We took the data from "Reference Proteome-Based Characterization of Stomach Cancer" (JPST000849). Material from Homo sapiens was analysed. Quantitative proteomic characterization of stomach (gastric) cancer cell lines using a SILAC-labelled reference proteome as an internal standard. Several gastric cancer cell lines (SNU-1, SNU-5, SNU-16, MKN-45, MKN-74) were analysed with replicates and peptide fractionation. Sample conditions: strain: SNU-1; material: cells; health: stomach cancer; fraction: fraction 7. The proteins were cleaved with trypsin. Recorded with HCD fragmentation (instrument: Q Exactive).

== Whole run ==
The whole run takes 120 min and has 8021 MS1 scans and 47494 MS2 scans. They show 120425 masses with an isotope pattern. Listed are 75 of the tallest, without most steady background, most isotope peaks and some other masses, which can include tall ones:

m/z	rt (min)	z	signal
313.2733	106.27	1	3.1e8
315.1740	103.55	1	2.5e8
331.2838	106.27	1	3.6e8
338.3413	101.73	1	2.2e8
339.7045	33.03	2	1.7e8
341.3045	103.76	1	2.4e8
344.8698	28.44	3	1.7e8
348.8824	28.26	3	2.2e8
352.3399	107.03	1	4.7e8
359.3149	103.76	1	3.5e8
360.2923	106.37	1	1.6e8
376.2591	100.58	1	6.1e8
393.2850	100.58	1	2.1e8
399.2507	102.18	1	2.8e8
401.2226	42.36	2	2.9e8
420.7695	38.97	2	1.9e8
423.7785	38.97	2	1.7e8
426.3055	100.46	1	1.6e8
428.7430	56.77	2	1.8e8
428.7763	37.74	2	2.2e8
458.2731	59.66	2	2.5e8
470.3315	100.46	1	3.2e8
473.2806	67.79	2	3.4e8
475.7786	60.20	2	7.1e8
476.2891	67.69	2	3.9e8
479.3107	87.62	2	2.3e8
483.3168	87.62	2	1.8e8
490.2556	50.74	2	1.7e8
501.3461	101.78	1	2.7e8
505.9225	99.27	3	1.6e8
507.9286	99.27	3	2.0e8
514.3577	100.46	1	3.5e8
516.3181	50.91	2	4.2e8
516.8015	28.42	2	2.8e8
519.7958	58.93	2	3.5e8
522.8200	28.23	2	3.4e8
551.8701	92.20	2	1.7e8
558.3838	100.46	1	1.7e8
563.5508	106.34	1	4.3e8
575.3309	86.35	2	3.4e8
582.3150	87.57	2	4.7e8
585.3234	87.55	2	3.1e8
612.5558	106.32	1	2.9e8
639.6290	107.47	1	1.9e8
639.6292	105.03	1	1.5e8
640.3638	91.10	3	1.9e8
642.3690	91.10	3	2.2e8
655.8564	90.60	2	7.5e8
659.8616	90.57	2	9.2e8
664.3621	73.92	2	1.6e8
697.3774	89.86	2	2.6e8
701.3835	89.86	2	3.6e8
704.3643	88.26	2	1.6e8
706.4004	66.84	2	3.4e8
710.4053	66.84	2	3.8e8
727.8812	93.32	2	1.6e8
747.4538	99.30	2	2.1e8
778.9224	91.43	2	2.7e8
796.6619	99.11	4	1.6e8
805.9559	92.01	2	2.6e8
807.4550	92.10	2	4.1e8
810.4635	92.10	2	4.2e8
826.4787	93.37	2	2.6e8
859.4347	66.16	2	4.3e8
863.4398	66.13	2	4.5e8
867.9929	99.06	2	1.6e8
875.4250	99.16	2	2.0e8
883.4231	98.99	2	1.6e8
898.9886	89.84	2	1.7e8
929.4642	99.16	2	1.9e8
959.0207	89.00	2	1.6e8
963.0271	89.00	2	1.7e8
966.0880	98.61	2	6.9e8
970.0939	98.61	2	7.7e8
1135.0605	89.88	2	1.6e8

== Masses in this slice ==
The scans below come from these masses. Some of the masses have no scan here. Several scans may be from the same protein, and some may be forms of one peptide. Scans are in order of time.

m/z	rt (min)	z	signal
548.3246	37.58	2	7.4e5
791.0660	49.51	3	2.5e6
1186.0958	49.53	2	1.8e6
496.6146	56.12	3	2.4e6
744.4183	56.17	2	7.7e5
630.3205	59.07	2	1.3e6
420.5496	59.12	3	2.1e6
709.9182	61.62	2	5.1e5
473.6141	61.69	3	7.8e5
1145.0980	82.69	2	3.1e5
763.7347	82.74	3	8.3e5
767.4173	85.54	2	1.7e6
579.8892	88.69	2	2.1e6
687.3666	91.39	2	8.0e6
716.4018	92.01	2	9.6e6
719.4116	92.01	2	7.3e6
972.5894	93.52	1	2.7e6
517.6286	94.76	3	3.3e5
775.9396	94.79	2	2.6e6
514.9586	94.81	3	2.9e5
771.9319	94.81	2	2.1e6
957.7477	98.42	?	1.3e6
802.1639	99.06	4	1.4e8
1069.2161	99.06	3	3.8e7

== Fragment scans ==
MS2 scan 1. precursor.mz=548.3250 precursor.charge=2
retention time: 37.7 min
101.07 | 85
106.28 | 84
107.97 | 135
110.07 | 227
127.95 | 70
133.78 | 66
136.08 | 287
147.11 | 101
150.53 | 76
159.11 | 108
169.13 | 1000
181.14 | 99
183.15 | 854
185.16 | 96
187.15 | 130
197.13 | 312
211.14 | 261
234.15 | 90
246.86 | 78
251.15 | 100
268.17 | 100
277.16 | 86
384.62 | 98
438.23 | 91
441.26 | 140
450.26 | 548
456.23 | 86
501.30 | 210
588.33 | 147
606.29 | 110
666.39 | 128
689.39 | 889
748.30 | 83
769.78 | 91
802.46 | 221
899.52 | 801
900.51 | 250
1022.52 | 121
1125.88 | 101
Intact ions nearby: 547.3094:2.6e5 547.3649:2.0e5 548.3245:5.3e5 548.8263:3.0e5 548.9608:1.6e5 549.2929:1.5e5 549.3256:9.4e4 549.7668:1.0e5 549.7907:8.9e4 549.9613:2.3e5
Putative peptide: PVPITSPAVSK (99%)
Source protein: PDZ and LIM domain protein 5 (PDLIM5, Q96HC4)
Fragment assignments: 147.11 is y1; 169.13 is a2; 183.15 is int(PI-CO); 197.13 is b2; 211.14 is int(PI); 234.15 is y2; 441.26 is y9-H2O²⁺; 450.26 is y9²⁺; 501.30 is y5; 588.33 is y6; 689.39 is y7; 802.46 is y8; 899.52 is y9

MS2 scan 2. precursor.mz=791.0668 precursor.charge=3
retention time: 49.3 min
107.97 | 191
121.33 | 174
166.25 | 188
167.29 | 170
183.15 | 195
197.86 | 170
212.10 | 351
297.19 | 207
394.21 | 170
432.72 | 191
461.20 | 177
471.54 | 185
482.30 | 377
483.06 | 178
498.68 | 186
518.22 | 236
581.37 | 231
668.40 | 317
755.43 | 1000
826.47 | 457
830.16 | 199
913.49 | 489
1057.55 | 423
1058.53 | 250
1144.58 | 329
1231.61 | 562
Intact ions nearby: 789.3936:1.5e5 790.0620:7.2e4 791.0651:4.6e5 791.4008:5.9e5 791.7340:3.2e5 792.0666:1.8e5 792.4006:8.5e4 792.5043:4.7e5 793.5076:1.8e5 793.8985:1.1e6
Putative peptide: ASASGSGAQVGGPISSGSSASSVTVTR[Label:13C(6)] (90%)
Source protein: Prelamin-A/C (LMNA, P02545)
Fragment assignments: 212.10 is b3-H2O; 461.20 is b6; 482.30 is y4; 518.22 is b7; 581.37 is y5; 668.40 is y6; 755.43 is y7; 826.47 is y8; 913.49 is y9; 1057.55 is y11; 1144.58 is y12; 1231.61 is y13

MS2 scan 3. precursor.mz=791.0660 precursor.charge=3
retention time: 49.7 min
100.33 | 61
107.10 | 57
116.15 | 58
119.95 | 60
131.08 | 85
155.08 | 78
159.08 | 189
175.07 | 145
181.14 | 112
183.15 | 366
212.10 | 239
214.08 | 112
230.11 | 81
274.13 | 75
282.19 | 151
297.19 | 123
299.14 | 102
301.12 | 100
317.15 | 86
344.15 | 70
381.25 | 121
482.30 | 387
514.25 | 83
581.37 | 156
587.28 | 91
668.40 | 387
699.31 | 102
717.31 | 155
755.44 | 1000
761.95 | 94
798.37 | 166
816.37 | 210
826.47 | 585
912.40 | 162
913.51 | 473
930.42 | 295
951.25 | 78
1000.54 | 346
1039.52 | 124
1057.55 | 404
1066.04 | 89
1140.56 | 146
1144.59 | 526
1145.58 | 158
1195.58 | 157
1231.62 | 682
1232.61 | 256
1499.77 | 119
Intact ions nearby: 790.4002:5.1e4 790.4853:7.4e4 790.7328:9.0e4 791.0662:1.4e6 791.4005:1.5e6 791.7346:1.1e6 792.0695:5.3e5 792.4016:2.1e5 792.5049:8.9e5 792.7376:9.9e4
The same precursor as scan 2 and at about the same time. Recurring here: that scan's y5, y6, y7, y8, y9, y11, y12 and y13.
Putative peptide: ASASGSGAQVGGPISSGSSASSVTVTR[Label:13C(6)] (99%)
Source protein: Prelamin-A/C (LMNA, P02545)
Fragment assignments: 131.08 is a2; 155.08 is int(GP); 159.08 is b2; 175.07 is int(SS); 181.14 is y1; 212.10 is b3-H2O; 230.11 is b3; 282.19 is y2; 299.14 is b4-H2O; 317.15 is b4; 381.25 is y3; 482.30 is y4; 581.37 is y5; 668.40 is y6; 699.31 is b9-H2O; 717.31 is b9; 755.44 is y7; 798.37 is b10-H2O; 816.37 is b10; 826.47 is y8; 912.40 is b12-H2O; 913.51 is y9; 930.42 is b12; 1000.54 is y10; 1057.55 is y11; 1140.56 is b14; 1144.59 is y12; 1231.62 is y13

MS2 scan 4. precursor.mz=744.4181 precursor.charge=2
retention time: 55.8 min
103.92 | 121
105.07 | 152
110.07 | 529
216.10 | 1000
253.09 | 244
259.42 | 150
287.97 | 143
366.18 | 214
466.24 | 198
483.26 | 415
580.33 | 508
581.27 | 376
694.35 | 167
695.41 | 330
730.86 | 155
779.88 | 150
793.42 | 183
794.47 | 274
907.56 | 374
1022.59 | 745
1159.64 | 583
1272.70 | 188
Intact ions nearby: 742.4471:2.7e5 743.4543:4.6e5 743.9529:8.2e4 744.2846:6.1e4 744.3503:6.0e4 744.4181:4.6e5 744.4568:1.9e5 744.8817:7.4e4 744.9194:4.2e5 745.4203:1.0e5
Putative peptide: SQIHDIVLVGGSTR[Label:13C(6)] (99%)
Source protein: Heat shock cognate 71 kDa protein (HSPA8, P11142)
Fragment assignments: 110.07 is immonium H; 216.10 is b2; 253.09 is int(HD); 366.18 is int(IHD); 466.24 is b4; 483.26 is y5; 580.33 is y11²⁺; 581.27 is b5; 694.35 is b6; 695.41 is y7; 793.42 is b7; 794.47 is y8; 907.56 is y9; 1022.59 is y10; 1159.64 is y11

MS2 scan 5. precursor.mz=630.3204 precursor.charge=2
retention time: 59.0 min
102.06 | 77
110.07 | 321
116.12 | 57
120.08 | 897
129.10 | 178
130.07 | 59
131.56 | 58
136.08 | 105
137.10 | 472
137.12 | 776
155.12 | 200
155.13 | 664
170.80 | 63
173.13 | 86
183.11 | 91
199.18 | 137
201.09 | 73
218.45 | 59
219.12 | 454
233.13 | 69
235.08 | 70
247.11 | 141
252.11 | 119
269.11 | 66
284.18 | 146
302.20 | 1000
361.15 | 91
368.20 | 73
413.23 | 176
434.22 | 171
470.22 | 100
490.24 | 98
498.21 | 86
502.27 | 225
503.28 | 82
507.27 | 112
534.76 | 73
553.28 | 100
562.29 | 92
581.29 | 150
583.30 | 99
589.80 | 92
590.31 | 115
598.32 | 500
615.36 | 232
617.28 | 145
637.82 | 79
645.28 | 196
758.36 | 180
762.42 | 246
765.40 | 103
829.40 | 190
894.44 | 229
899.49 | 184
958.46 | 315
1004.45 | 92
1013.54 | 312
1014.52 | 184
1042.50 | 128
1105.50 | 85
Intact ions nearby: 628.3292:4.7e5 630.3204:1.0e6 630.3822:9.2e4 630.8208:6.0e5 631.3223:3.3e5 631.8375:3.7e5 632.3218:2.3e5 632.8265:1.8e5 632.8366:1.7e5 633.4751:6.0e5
Putative peptide: M[Oxidation]VNHFIAEFK[Label:13C(6)15N(2)] (99%)
Source protein: Heat shock cognate 71 kDa protein (HSPA8, P11142)
Fragment assignments: 102.06 is immonium E; 110.07 is immonium H; 120.08 is immonium F; 137.12 is y1-H2O; 155.13 is y1; 183.11 is b2-CH4SO; 201.09 is int(AE); 219.12 is a2; 247.11 is b2; 252.11 is int(NH); 284.18 is y2-H2O; 302.20 is y2; 361.15 is b3; 413.23 is y3-H2O; 434.22 is b4-CH4SO; 498.21 is b4; 502.27 is y4; 507.27 is y8²⁺; 598.32 is y5-NH3; 615.36 is y5; 617.28 is a5; 645.28 is b5; 758.36 is b6; 762.42 is y6; 765.40 is b7-CH4SO; 829.40 is b7; 899.49 is y7; 958.46 is b8; 1013.54 is y8; 1105.50 is b9

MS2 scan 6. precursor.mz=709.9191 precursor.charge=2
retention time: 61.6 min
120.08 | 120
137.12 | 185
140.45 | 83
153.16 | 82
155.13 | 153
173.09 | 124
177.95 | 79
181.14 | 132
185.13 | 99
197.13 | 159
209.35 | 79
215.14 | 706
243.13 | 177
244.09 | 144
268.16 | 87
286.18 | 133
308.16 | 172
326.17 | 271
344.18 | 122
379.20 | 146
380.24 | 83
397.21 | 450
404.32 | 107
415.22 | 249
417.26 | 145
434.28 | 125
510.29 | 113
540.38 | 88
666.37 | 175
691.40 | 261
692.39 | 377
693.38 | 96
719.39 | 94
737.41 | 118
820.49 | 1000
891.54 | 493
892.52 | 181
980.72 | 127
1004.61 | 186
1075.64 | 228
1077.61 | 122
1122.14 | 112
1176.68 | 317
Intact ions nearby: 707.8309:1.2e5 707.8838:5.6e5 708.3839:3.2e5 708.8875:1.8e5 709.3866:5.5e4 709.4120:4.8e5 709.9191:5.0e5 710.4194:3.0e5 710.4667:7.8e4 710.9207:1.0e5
Putative peptide: EITALAPSTMK[Label:13C(6)15N(2)]IK[Label:13C(6)15N(2)] (99%)
Source protein: Actin, cytoplasmic 2 (ACTG1, P63261) (or a close relative)
Fragment assignments: 137.12 is y1-H2O; 155.13 is y1; 173.09 is int(TA); 185.13 is int(AL); 215.14 is a2; 243.13 is b2; 286.18 is int(ITA); 326.17 is b3-H2O; 344.18 is b3; 397.21 is b4-H2O; 404.32 is y3; 415.22 is b4; 510.29 is b5-H2O; 666.37 is int(PSTMK[Label:13C(6)15N(2)]I); 820.49 is y7; 891.54 is y8; 1004.61 is y9; 1075.64 is y10; 1176.68 is y11

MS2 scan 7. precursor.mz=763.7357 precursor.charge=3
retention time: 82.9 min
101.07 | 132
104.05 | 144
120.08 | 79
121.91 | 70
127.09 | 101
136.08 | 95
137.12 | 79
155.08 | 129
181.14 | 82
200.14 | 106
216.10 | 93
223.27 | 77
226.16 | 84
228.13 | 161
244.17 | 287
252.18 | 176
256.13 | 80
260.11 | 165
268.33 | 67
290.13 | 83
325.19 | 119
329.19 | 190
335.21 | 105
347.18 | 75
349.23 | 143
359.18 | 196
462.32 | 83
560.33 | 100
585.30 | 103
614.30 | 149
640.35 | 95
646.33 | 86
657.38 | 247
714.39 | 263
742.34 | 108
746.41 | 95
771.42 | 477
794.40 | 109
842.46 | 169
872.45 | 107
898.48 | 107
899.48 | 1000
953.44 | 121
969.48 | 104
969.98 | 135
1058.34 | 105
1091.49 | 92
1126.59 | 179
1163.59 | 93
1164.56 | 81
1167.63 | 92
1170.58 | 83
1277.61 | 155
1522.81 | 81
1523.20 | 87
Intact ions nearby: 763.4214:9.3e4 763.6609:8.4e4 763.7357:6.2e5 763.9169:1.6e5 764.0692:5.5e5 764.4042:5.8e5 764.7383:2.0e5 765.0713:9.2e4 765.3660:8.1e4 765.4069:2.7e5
Putative peptide: GPMTGGIQGPGPINIGAGGPPQGPR[Label:13C(6)] (99%)
Source protein: Cleavage stimulation factor subunit 2 tau variant (CSTF2T, Q9H0L4)
Fragment assignments: 101.07 is immonium Q; 104.05 is immonium M; 127.09 is a2; 155.08 is b2; 181.14 is y1; 200.14 is int(IN-CO); 216.10 is int(TGG); 228.13 is int(IN); 325.19 is int(PIN); 329.19 is y6²⁺; 335.21 is y3; 560.33 is y5; 614.30 is b7; 640.35 is y6-NH3; 657.38 is y6; 714.39 is y7; 742.34 is b8; 771.42 is y8; 842.46 is y9; 899.48 is y10; 953.44 is b11; 1126.59 is y12; 1163.59 is b13; 1277.61 is b14

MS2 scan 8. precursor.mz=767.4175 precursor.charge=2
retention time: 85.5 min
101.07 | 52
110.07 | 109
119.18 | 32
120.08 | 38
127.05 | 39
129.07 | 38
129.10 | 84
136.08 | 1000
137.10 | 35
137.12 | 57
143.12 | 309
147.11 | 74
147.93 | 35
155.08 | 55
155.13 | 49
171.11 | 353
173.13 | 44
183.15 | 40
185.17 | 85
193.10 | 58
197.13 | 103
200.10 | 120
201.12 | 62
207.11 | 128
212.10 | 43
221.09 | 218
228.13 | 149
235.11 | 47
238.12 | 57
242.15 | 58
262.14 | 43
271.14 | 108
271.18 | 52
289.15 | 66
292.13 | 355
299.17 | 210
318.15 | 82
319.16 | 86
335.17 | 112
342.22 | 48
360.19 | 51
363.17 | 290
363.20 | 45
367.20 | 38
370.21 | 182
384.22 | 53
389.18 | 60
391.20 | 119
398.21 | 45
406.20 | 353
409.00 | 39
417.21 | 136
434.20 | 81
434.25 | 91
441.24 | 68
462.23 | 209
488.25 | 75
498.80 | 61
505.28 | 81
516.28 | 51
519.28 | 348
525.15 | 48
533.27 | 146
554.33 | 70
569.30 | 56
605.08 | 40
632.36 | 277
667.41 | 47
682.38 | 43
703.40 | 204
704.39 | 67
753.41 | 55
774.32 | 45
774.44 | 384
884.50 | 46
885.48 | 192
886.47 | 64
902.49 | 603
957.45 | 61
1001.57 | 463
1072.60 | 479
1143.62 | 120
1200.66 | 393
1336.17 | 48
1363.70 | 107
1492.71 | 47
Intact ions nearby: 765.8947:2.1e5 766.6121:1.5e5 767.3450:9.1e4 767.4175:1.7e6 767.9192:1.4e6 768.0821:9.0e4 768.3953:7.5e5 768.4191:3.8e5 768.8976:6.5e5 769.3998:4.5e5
Putative peptide: VAYGAAVQAAILSGDK (99%)
Source protein: Heat shock cognate 71 kDa protein (HSPA8, P11142)
Fragment assignments: 101.07 is immonium Q; 129.07 is int(GA); 129.10 is y1-H2O; 136.08 is immonium Y; 143.12 is a2; 147.11 is y1; 171.11 is b2; 173.13 is int(LS-CO); 193.10 is int(YG-CO); 200.10 is int(QA); 201.12 is int(LS); 207.11 is int(AY-CO); 221.09 is int(YG); 228.13 is int(VQ); 235.11 is int(AY); 242.15 is int(AAV); 262.14 is y2; 271.14 is int(QAA); 292.13 is int(AYG); 299.17 is int(AVQ); 319.16 is y3; 363.17 is int(AYGA); 363.20 is a4; 370.21 is int(AAVQ); 384.22 is int(QAAI); 391.20 is b4; 406.20 is y4; 462.23 is b5; 505.28 is a6; 519.28 is y5; 533.27 is b6; 632.36 is y6; 703.40 is y7; 774.44 is y8; 902.49 is y9; 1001.57 is y10; 1072.60 is y11; 1200.66 is y13

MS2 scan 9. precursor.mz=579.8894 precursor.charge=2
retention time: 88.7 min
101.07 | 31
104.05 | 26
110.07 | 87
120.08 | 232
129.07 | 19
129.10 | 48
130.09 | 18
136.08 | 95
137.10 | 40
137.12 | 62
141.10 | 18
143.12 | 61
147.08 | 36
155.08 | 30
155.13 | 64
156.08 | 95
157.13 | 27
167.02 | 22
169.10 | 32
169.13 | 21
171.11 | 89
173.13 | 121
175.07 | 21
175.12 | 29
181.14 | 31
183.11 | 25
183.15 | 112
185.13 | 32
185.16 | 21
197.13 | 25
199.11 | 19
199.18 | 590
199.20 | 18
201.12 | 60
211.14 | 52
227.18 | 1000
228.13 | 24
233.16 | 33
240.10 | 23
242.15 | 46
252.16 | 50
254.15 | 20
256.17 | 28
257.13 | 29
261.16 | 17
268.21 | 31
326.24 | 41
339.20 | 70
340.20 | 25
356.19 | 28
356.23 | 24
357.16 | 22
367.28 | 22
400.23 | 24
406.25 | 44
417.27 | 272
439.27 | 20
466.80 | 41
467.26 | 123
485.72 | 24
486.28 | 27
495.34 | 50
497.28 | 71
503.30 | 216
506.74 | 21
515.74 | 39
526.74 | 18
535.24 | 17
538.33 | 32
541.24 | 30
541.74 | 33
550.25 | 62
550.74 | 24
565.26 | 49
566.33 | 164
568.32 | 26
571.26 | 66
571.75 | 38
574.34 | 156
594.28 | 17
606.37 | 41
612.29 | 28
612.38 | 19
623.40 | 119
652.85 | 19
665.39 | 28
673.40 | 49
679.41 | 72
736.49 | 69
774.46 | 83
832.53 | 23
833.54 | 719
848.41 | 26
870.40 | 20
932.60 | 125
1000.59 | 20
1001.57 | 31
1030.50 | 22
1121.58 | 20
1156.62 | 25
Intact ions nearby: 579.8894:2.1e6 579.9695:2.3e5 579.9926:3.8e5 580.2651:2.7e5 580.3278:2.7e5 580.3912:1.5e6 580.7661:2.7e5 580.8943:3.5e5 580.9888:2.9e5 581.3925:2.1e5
Putative peptide: ILVPIQQVLK[Label:13C(6)15N(2)] (99%)
Source protein: Heat shock 70 kDa protein 13 (HSPA13, P48723)
Fragment assignments: 101.07 is immonium Q; 137.12 is y1-H2O; 155.13 is y1; 169.13 is int(VP-CO); 183.15 is int(PI-CO); 197.13 is int(VP); 199.18 is a2; 211.14 is int(PI); 227.18 is b2; 228.13 is int(QV); 242.15 is int(IQ); 257.13 is int(QQ); 268.21 is y2; 326.24 is b3; 339.20 is int(PIQ); 356.19 is int(QQV); 367.28 is y3; 417.27 is y7²⁺; 466.80 is y8²⁺; 467.26 is int(PIQQ); 495.34 is y4; 566.33 is int(PIQQV); 606.37 is y5-NH3; 623.40 is y5; 679.41 is int(PIQQVL); 736.49 is y6; 833.54 is y7; 932.60 is y8

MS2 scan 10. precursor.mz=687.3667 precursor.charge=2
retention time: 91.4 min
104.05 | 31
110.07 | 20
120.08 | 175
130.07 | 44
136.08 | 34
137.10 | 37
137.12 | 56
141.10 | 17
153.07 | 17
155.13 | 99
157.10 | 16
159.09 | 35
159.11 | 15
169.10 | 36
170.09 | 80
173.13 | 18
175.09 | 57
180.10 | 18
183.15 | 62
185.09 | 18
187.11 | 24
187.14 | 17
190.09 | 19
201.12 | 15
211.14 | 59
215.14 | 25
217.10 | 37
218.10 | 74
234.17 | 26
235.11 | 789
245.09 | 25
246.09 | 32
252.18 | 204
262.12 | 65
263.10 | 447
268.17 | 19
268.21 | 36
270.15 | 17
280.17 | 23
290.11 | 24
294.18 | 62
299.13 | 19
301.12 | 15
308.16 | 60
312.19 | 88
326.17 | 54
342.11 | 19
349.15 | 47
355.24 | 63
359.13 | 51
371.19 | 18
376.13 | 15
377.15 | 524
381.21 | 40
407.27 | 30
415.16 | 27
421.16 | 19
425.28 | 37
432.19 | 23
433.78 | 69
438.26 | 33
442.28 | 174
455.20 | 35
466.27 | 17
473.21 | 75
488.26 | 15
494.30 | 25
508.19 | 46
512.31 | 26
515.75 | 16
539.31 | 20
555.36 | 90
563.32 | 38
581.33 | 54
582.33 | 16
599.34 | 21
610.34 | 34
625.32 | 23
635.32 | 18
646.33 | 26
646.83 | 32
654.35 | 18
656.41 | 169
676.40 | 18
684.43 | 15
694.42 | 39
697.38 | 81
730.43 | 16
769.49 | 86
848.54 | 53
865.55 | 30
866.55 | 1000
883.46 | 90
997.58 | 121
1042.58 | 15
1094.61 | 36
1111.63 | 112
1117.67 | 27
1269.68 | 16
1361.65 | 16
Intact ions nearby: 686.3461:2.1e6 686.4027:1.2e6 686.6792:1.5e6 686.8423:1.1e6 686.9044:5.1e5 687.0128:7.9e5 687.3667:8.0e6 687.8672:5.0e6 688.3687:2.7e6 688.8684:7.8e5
Putative peptide: DFNMPLTISSLK[Label:13C(6)15N(2)] (99%)
Source protein: PDZ and LIM domain protein 5 (PDLIM5, Q96HC4)
Fragment assignments: 104.05 is immonium M; 120.08 is immonium F; 137.12 is y1-H2O; 155.13 is y1; 173.13 is int(IS-CO); 183.15 is int(PL-CO); 187.14 is int(LT-CO); 201.12 is int(IS); 211.14 is int(PL); 215.14 is int(LT); 218.10 is int(NM-CO); 235.11 is a2; 245.09 is b2-H2O; 246.09 is int(NM); 262.12 is int(FN); 263.10 is b2; 268.21 is y2; 294.18 is int(PLT-H2O); 312.19 is int(PLT); 349.15 is a3; 355.24 is y3; 359.13 is b3-H2O; 377.15 is b3; 425.28 is int(PLTI); 433.78 is y8²⁺; 442.28 is y4; 508.19 is b4; 555.36 is y5; 599.34 is int(PLTISS); 656.41 is y6; 769.49 is y7; 848.54 is y8-H2O; 866.55 is y8; 997.58 is y9; 1094.61 is y10-NH3; 1111.63 is y10

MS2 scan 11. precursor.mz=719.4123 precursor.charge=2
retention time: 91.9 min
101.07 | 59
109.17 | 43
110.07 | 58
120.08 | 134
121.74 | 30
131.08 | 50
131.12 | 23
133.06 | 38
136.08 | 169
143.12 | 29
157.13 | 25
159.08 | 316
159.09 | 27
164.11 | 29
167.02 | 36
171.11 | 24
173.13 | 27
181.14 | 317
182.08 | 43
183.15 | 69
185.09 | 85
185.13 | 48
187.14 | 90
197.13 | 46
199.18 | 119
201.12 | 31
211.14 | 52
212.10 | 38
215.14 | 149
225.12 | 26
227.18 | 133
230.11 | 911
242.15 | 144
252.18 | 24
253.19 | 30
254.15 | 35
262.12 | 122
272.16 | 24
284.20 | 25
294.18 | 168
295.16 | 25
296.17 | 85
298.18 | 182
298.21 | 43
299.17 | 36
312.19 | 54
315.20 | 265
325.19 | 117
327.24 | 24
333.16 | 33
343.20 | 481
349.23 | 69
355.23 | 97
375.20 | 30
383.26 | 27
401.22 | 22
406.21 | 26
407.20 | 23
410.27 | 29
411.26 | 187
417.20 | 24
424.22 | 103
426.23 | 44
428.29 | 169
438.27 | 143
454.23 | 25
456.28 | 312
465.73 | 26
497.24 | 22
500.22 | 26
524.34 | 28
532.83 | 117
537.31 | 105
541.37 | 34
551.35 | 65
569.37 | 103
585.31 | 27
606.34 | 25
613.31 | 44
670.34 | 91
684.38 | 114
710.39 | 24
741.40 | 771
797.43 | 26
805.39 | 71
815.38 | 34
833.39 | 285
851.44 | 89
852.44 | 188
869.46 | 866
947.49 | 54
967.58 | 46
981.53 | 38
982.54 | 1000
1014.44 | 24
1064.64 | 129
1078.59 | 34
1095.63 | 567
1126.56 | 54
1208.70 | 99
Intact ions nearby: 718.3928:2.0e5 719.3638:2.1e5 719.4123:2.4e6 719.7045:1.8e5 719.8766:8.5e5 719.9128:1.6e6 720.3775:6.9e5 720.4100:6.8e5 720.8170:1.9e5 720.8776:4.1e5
Putative peptide: TGALLLQGFIQDR[Label:13C(6)] (99%)
Source protein: Apoptosis regulator BAX (BAX, Q07812)
Fragment assignments: 101.07 is immonium Q; 120.08 is immonium F; 131.08 is a2; 157.13 is int(AL-CO); 159.08 is b2; 164.11 is y1-NH3; 181.14 is y1; 185.13 is int(AL); 199.18 is int(LL-CO); 212.10 is b3-H2O; 227.18 is int(LL); 230.11 is b3; 242.15 is int(LQ); 296.17 is y2; 298.21 is int(ALL); 299.17 is int(LQG); 315.20 is a4; 325.19 is b4-H2O; 333.16 is int(QGF); 343.20 is b4; 355.23 is int(LLQ); 407.20 is y3-NH3; 424.22 is y3; 426.23 is y7-H2O²⁺; 428.29 is a5; 438.27 is b5-H2O; 456.28 is b5; 537.31 is y4; 541.37 is a6; 551.35 is b6-H2O; 569.37 is b6; 684.38 is y5; 741.40 is y6; 851.44 is y7-H2O; 852.44 is y7-NH3; 869.46 is y7; 982.54 is y8; 1095.63 is y9; 1208.70 is y10

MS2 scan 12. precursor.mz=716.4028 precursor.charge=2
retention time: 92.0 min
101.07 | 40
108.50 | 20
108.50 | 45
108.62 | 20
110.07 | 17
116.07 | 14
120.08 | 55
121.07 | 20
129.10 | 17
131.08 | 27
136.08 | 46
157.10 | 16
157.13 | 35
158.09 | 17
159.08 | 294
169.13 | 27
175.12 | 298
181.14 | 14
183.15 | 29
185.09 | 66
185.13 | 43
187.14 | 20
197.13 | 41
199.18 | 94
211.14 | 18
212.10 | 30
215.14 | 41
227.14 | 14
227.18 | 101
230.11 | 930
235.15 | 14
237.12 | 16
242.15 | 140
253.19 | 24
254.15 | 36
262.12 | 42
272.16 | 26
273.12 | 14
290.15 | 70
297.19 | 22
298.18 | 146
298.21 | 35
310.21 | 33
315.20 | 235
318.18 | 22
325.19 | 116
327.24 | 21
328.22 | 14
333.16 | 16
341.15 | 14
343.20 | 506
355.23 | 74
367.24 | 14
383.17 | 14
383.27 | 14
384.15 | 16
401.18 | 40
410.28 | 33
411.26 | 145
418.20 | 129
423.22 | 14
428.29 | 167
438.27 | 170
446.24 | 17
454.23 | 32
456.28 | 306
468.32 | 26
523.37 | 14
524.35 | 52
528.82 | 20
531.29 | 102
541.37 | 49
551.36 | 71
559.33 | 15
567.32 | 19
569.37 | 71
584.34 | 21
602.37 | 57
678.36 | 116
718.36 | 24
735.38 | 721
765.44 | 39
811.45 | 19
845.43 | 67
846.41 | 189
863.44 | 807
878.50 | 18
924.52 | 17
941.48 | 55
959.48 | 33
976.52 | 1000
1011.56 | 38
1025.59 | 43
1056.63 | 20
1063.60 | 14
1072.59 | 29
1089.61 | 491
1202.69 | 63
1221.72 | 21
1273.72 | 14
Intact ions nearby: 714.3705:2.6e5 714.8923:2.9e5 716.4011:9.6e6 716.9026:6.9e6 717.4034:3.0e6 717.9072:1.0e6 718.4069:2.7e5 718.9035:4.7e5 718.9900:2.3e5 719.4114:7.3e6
Against scan 11, the neutral mass is about 6.02 Da lighter. Shared peaks include that scan's b2, b3, b4, b5 and b6. Moved by the same mass: that scan's y1 to 175.12, y2 to 290.15, y3 to 418.20, y4 to 531.29, y5 to 678.36.
Putative peptide: TGALLLQGFIQDR (99%)
Source protein: Apoptosis regulator BAX (BAX, Q07812)
Fragment assignments: 101.07 is immonium Q; 120.08 is immonium F; 131.08 is a2; 157.13 is int(AL-CO); 158.09 is y1-NH3; 159.08 is b2; 175.12 is y1; 185.13 is int(AL); 199.18 is int(LL-CO); 212.10 is b3-H2O; 227.18 is int(LL); 230.11 is b3; 242.15 is int(LQ); 273.12 is y2-NH3; 290.15 is y2; 298.21 is int(ALL); 315.20 is a4; 318.18 is int(GFI); 325.19 is b4-H2O; 333.16 is int(QGF); 343.20 is b4; 355.23 is int(LLQ); 401.18 is y3-NH3; 418.20 is y3; 423.22 is y7-H2O²⁺; 428.29 is a5; 438.27 is b5-H2O; 446.24 is int(LQGF); 456.28 is b5; 468.32 is int(LLLQ); 531.29 is y4; 541.37 is a6; 551.36 is b6-H2O; 569.37 is b6; 678.36 is y5; 718.36 is y6-NH3; 735.38 is y6; 845.43 is y7-H2O; 846.41 is y7-NH3; 863.44 is y7; 976.52 is y8; 1089.61 is y9; 1202.69 is y10; 1273.72 is y11

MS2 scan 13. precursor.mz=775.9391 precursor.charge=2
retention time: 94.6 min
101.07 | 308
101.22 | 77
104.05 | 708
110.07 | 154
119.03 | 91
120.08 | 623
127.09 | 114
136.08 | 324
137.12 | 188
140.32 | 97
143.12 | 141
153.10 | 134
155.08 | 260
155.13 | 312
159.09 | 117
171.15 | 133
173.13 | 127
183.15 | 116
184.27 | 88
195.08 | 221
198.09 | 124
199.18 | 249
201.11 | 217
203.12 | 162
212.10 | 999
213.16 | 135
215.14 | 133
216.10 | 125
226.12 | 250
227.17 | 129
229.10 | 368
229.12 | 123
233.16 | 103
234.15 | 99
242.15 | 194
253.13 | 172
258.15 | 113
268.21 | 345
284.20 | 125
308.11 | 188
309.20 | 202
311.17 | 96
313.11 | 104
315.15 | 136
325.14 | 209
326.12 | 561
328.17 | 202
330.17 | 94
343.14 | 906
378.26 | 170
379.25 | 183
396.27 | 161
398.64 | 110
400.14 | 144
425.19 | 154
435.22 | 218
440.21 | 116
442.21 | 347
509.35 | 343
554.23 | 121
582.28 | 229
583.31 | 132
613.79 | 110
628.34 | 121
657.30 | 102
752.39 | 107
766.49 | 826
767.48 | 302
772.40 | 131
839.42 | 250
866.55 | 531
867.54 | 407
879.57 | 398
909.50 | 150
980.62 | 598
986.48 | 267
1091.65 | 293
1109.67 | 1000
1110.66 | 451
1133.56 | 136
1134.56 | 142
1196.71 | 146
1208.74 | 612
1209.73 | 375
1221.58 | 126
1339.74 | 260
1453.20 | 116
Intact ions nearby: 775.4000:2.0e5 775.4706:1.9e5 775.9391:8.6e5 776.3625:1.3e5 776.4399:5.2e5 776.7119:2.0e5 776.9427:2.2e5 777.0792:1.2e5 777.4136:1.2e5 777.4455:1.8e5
Putative peptide: NPMVETLGTVLQLK[Label:13C(6)15N(2)] (99%)
Source protein: Tyrosine-protein phosphatase non-receptor type 11 (PTPN11, Q06124)
Fragment assignments: 101.07 is immonium Q; 104.05 is immonium M; 137.12 is y1-H2O; 155.13 is y1; 195.08 is b2-NH3; 201.11 is int(PM-CO); 212.10 is b2; 213.16 is int(VL); 215.14 is int(TL); 229.10 is int(PM); 229.12 is int(VE); 242.15 is int(LQ); 258.15 is int(GTV); 268.21 is y2; 315.15 is a3; 325.14 is b3-H2O; 326.12 is b3-NH3; 328.17 is int(PMV); 343.14 is b3; 378.26 is y3-H2O; 379.25 is y3-NH3; 396.27 is y3; 425.19 is b4-NH3; 442.21 is b4; 509.35 is y4; 554.23 is b5-NH3; 766.49 is y7; 879.57 is y8; 980.62 is y9; 1091.65 is y10-H2O; 1109.67 is y10; 1208.74 is y11

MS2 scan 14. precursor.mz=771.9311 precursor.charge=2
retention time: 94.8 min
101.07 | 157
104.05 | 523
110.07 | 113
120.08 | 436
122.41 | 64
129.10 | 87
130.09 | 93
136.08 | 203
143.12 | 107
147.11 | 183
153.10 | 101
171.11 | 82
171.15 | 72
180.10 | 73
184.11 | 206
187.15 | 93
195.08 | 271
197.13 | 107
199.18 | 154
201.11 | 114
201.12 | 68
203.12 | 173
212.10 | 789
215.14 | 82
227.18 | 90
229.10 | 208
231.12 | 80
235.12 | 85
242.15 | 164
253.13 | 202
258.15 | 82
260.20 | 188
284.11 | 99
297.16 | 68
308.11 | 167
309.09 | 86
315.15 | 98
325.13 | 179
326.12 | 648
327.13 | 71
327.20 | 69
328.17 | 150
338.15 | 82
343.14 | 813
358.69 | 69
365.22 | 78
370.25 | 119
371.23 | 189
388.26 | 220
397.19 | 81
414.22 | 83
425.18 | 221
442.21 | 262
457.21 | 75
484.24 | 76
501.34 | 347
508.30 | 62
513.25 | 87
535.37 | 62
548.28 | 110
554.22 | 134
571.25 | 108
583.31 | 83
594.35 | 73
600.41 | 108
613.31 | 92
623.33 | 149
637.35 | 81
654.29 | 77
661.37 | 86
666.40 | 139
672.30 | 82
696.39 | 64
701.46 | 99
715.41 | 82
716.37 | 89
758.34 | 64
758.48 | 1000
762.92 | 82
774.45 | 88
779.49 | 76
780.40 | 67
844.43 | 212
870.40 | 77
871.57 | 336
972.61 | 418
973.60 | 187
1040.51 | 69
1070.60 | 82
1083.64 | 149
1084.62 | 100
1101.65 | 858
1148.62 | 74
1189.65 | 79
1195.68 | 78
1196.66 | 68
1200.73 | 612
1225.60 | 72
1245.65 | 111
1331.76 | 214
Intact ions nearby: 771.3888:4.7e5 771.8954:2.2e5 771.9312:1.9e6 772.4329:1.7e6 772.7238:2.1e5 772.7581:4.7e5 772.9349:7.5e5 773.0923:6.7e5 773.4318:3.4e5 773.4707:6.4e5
Against scan 13, the neutral mass is about 8.02 Da lighter. Recurring here: that scan's b2, b3 and b4. Moved by the same mass: scan 13's y1 to 147.11, y2 to 260.20, y3 to 388.26, y4 to 501.34, y7 to 758.48.
Putative peptide: NPMVETLGTVLQLK (99%)
Source protein: Tyrosine-protein phosphatase non-receptor type 11 (PTPN11, Q06124)
Fragment assignments: 101.07 is immonium Q; 104.05 is immonium M; 129.10 is y1-H2O; 130.09 is y1-NH3; 143.12 is int(LG-CO); 147.11 is y1; 171.11 is int(LG); 184.11 is a2; 187.15 is int(TL-CO); 195.08 is b2-NH3; 197.13 is int(TL-H2O); 201.11 is int(PM-CO); 201.12 is int(TV); 203.12 is int(MV-CO); 212.10 is b2; 215.14 is int(TL); 229.10 is int(PM); 231.12 is int(MV); 242.15 is int(LQ); 258.15 is int(GTV); 260.20 is y2; 315.15 is a3; 325.13 is b3-H2O; 326.12 is b3-NH3; 328.17 is int(PMV); 343.14 is b3; 370.25 is y3-H2O; 371.23 is y3-NH3; 388.26 is y3; 414.22 is a4; 425.18 is b4-NH3; 442.21 is b4; 457.21 is int(PMVE); 501.34 is y4; 554.22 is b5-NH3; 571.25 is b5; 600.41 is y5; 654.29 is b6-H2O; 672.30 is b6; 701.46 is y6; 758.48 is y7; 762.92 is precursor-H2O²⁺; 871.57 is y8; 972.61 is y9; 1083.64 is y10-H2O; 1084.62 is y10-NH3; 1101.65 is y10; 1200.73 is y11; 1331.76 is y12

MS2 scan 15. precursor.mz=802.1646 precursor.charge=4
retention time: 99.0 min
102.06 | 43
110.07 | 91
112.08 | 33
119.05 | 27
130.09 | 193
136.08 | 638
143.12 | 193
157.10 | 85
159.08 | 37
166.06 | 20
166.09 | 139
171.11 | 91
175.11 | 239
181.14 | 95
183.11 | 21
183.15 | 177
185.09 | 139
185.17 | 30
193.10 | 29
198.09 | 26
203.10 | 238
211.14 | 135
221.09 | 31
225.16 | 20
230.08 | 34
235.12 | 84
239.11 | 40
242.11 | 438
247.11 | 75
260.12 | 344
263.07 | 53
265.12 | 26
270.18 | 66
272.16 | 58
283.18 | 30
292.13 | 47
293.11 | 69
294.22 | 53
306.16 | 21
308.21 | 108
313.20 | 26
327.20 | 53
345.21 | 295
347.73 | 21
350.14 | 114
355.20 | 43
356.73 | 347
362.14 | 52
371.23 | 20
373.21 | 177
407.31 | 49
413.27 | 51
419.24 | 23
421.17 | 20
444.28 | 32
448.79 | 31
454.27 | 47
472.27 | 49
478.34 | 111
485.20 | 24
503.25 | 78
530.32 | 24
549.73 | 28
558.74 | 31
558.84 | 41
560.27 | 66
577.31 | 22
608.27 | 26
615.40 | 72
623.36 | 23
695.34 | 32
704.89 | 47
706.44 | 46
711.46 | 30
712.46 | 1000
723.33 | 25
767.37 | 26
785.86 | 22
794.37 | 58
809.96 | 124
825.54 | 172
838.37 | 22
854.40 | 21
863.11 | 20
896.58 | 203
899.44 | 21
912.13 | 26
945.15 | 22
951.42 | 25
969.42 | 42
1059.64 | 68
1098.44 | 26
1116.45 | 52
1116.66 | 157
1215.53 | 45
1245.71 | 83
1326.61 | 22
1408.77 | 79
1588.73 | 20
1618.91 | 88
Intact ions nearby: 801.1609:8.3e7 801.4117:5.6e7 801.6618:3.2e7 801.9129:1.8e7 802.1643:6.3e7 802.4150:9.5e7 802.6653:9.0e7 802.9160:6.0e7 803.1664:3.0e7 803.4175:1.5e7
Putative peptide: TTGIVM[Oxidation]DSGDGVTHTVPIYEGYALPHAILR[Label:13C(6)] (98%)
Source protein: Actin, cytoplasmic 2 (ACTG1, P63261) (or a close relative)
Fragment assignments: 102.06 is immonium E; 110.07 is immonium H; 136.08 is immonium Y; 143.12 is int(GI-CO); 157.10 is int(GV); 159.08 is int(TG); 171.11 is int(GI); 175.11 is a2; 181.14 is y1; 183.15 is int(PI-CO); 185.09 is b2-H2O; 193.10 is int(GY-CO); 203.10 is b2; 211.14 is int(PI); 221.09 is int(GY); 235.12 is int(PH); 239.11 is int(TH); 242.11 is b3-H2O; 247.11 is int(VM[Oxidation]); 260.12 is b3; 263.07 is int(M[Oxidation]D); 265.12 is int(YE-CO); 270.18 is int(GIV); 272.16 is int(TGI); 292.13 is int(GYA); 293.11 is int(YE); 294.22 is y2; 306.16 is int(PHA); 308.21 is y5²⁺; 345.21 is a4; 350.14 is int(YEG); 355.20 is b4-H2O; 356.73 is y6²⁺; 362.14 is int(VM[Oxidation]D); 371.23 is int(TGIV); 373.21 is b4; 407.31 is y3; 413.27 is y7²⁺; 419.24 is int(ALPH); 421.17 is int(EGYA); 444.28 is a5; 448.79 is y8²⁺; 454.27 is b5-H2O; 472.27 is b5; 478.34 is y4; 503.25 is int(PIYE); 530.32 is y9²⁺; 558.84 is y10²⁺; 560.27 is int(PIYEG); 615.40 is y5; 623.36 is y11²⁺; 704.89 is y12²⁺; 712.46 is y6; 723.33 is int(PIYEGY); 794.37 is b16²⁺; 809.96 is y14²⁺; 825.54 is y7; 863.11 is y24³⁺; 896.58 is y8; 899.44 is b18²⁺; 912.13 is y25³⁺; 945.15 is y26³⁺; 1059.64 is y9; 1116.66 is y10; 1245.71 is y11; 1408.77 is y12; 1618.91 is y14

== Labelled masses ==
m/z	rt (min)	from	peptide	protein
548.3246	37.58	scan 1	PVPITSPAVSK	PDLIM5
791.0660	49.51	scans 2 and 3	ASASGSGAQVGGPISSGSSASSVTVTR[Label:13C(6)]	LMNA
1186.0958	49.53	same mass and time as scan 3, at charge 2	ASASGSGAQVGGPISSGSSASSVTVTR[Label:13C(6)]	LMNA
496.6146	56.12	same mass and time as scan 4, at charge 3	SQIHDIVLVGGSTR[Label:13C(6)]	HSPA8
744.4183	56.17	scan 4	SQIHDIVLVGGSTR[Label:13C(6)]	HSPA8
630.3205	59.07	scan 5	M[Oxidation]VNHFIAEFK[Label:13C(6)15N(2)]	HSPA8
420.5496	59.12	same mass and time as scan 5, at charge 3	M[Oxidation]VNHFIAEFK[Label:13C(6)15N(2)]	HSPA8
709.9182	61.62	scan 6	EITALAPSTMK[Label:13C(6)15N(2)]IK[Label:13C(6)15N(2)]	ACTG1 (or a close relative)
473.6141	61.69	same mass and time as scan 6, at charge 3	EITALAPSTMK[Label:13C(6)15N(2)]IK[Label:13C(6)15N(2)]	ACTG1 (or a close relative)
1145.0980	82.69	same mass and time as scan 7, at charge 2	GPMTGGIQGPGPINIGAGGPPQGPR[Label:13C(6)]	CSTF2T
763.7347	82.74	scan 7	GPMTGGIQGPGPINIGAGGPPQGPR[Label:13C(6)]	CSTF2T
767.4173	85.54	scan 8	VAYGAAVQAAILSGDK	HSPA8
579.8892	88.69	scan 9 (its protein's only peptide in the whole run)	ILVPIQQVLK[Label:13C(6)15N(2)]	HSPA13 (rests on one peptide)
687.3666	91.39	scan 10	DFNMPLTISSLK[Label:13C(6)15N(2)]	PDLIM5
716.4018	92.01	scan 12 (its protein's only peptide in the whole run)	TGALLLQGFIQDR	BAX (rests on one peptide)
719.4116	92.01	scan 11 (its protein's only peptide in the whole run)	TGALLLQGFIQDR[Label:13C(6)]	BAX (rests on one peptide)
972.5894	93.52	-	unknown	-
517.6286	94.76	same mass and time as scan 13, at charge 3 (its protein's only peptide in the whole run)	NPMVETLGTVLQLK[Label:13C(6)15N(2)]	PTPN11 (rests on one peptide)
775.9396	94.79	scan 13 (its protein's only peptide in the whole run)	NPMVETLGTVLQLK[Label:13C(6)15N(2)]	PTPN11 (rests on one peptide)
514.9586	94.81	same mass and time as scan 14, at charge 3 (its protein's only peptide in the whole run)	NPMVETLGTVLQLK	PTPN11 (rests on one peptide)
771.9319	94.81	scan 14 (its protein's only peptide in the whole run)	NPMVETLGTVLQLK	PTPN11 (rests on one peptide)
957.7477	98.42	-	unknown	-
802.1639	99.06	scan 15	TTGIVM[Oxidation]DSGDGVTHTVPIYEGYALPHAILR[Label:13C(6)]	ACTG1 (or a close relative)
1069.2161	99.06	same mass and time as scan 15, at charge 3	TTGIVM[Oxidation]DSGDGVTHTVPIYEGYALPHAILR[Label:13C(6)]	ACTG1 (or a close relative)

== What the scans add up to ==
- Scans 1 and 10: 2 peptides of PDZ and LIM domain protein 5 (PDLIM5, Q96HC4). These scans cover residues 23-34 and 106-116 of its 596 residues.
- Scans 4, 5 and 8: 3 peptides of Heat shock cognate 71 kDa protein (HSPA8, P11142). These scans cover residues 237-246, 329-342 and 369-384 of its 646 residues.
- Scans 6 and 15: 2 peptides of Actin, cytoplasmic 2 (ACTG1, P63261). These scans cover residues 148-177 and 316-328 of its 375 residues. Each could also come from a close relative.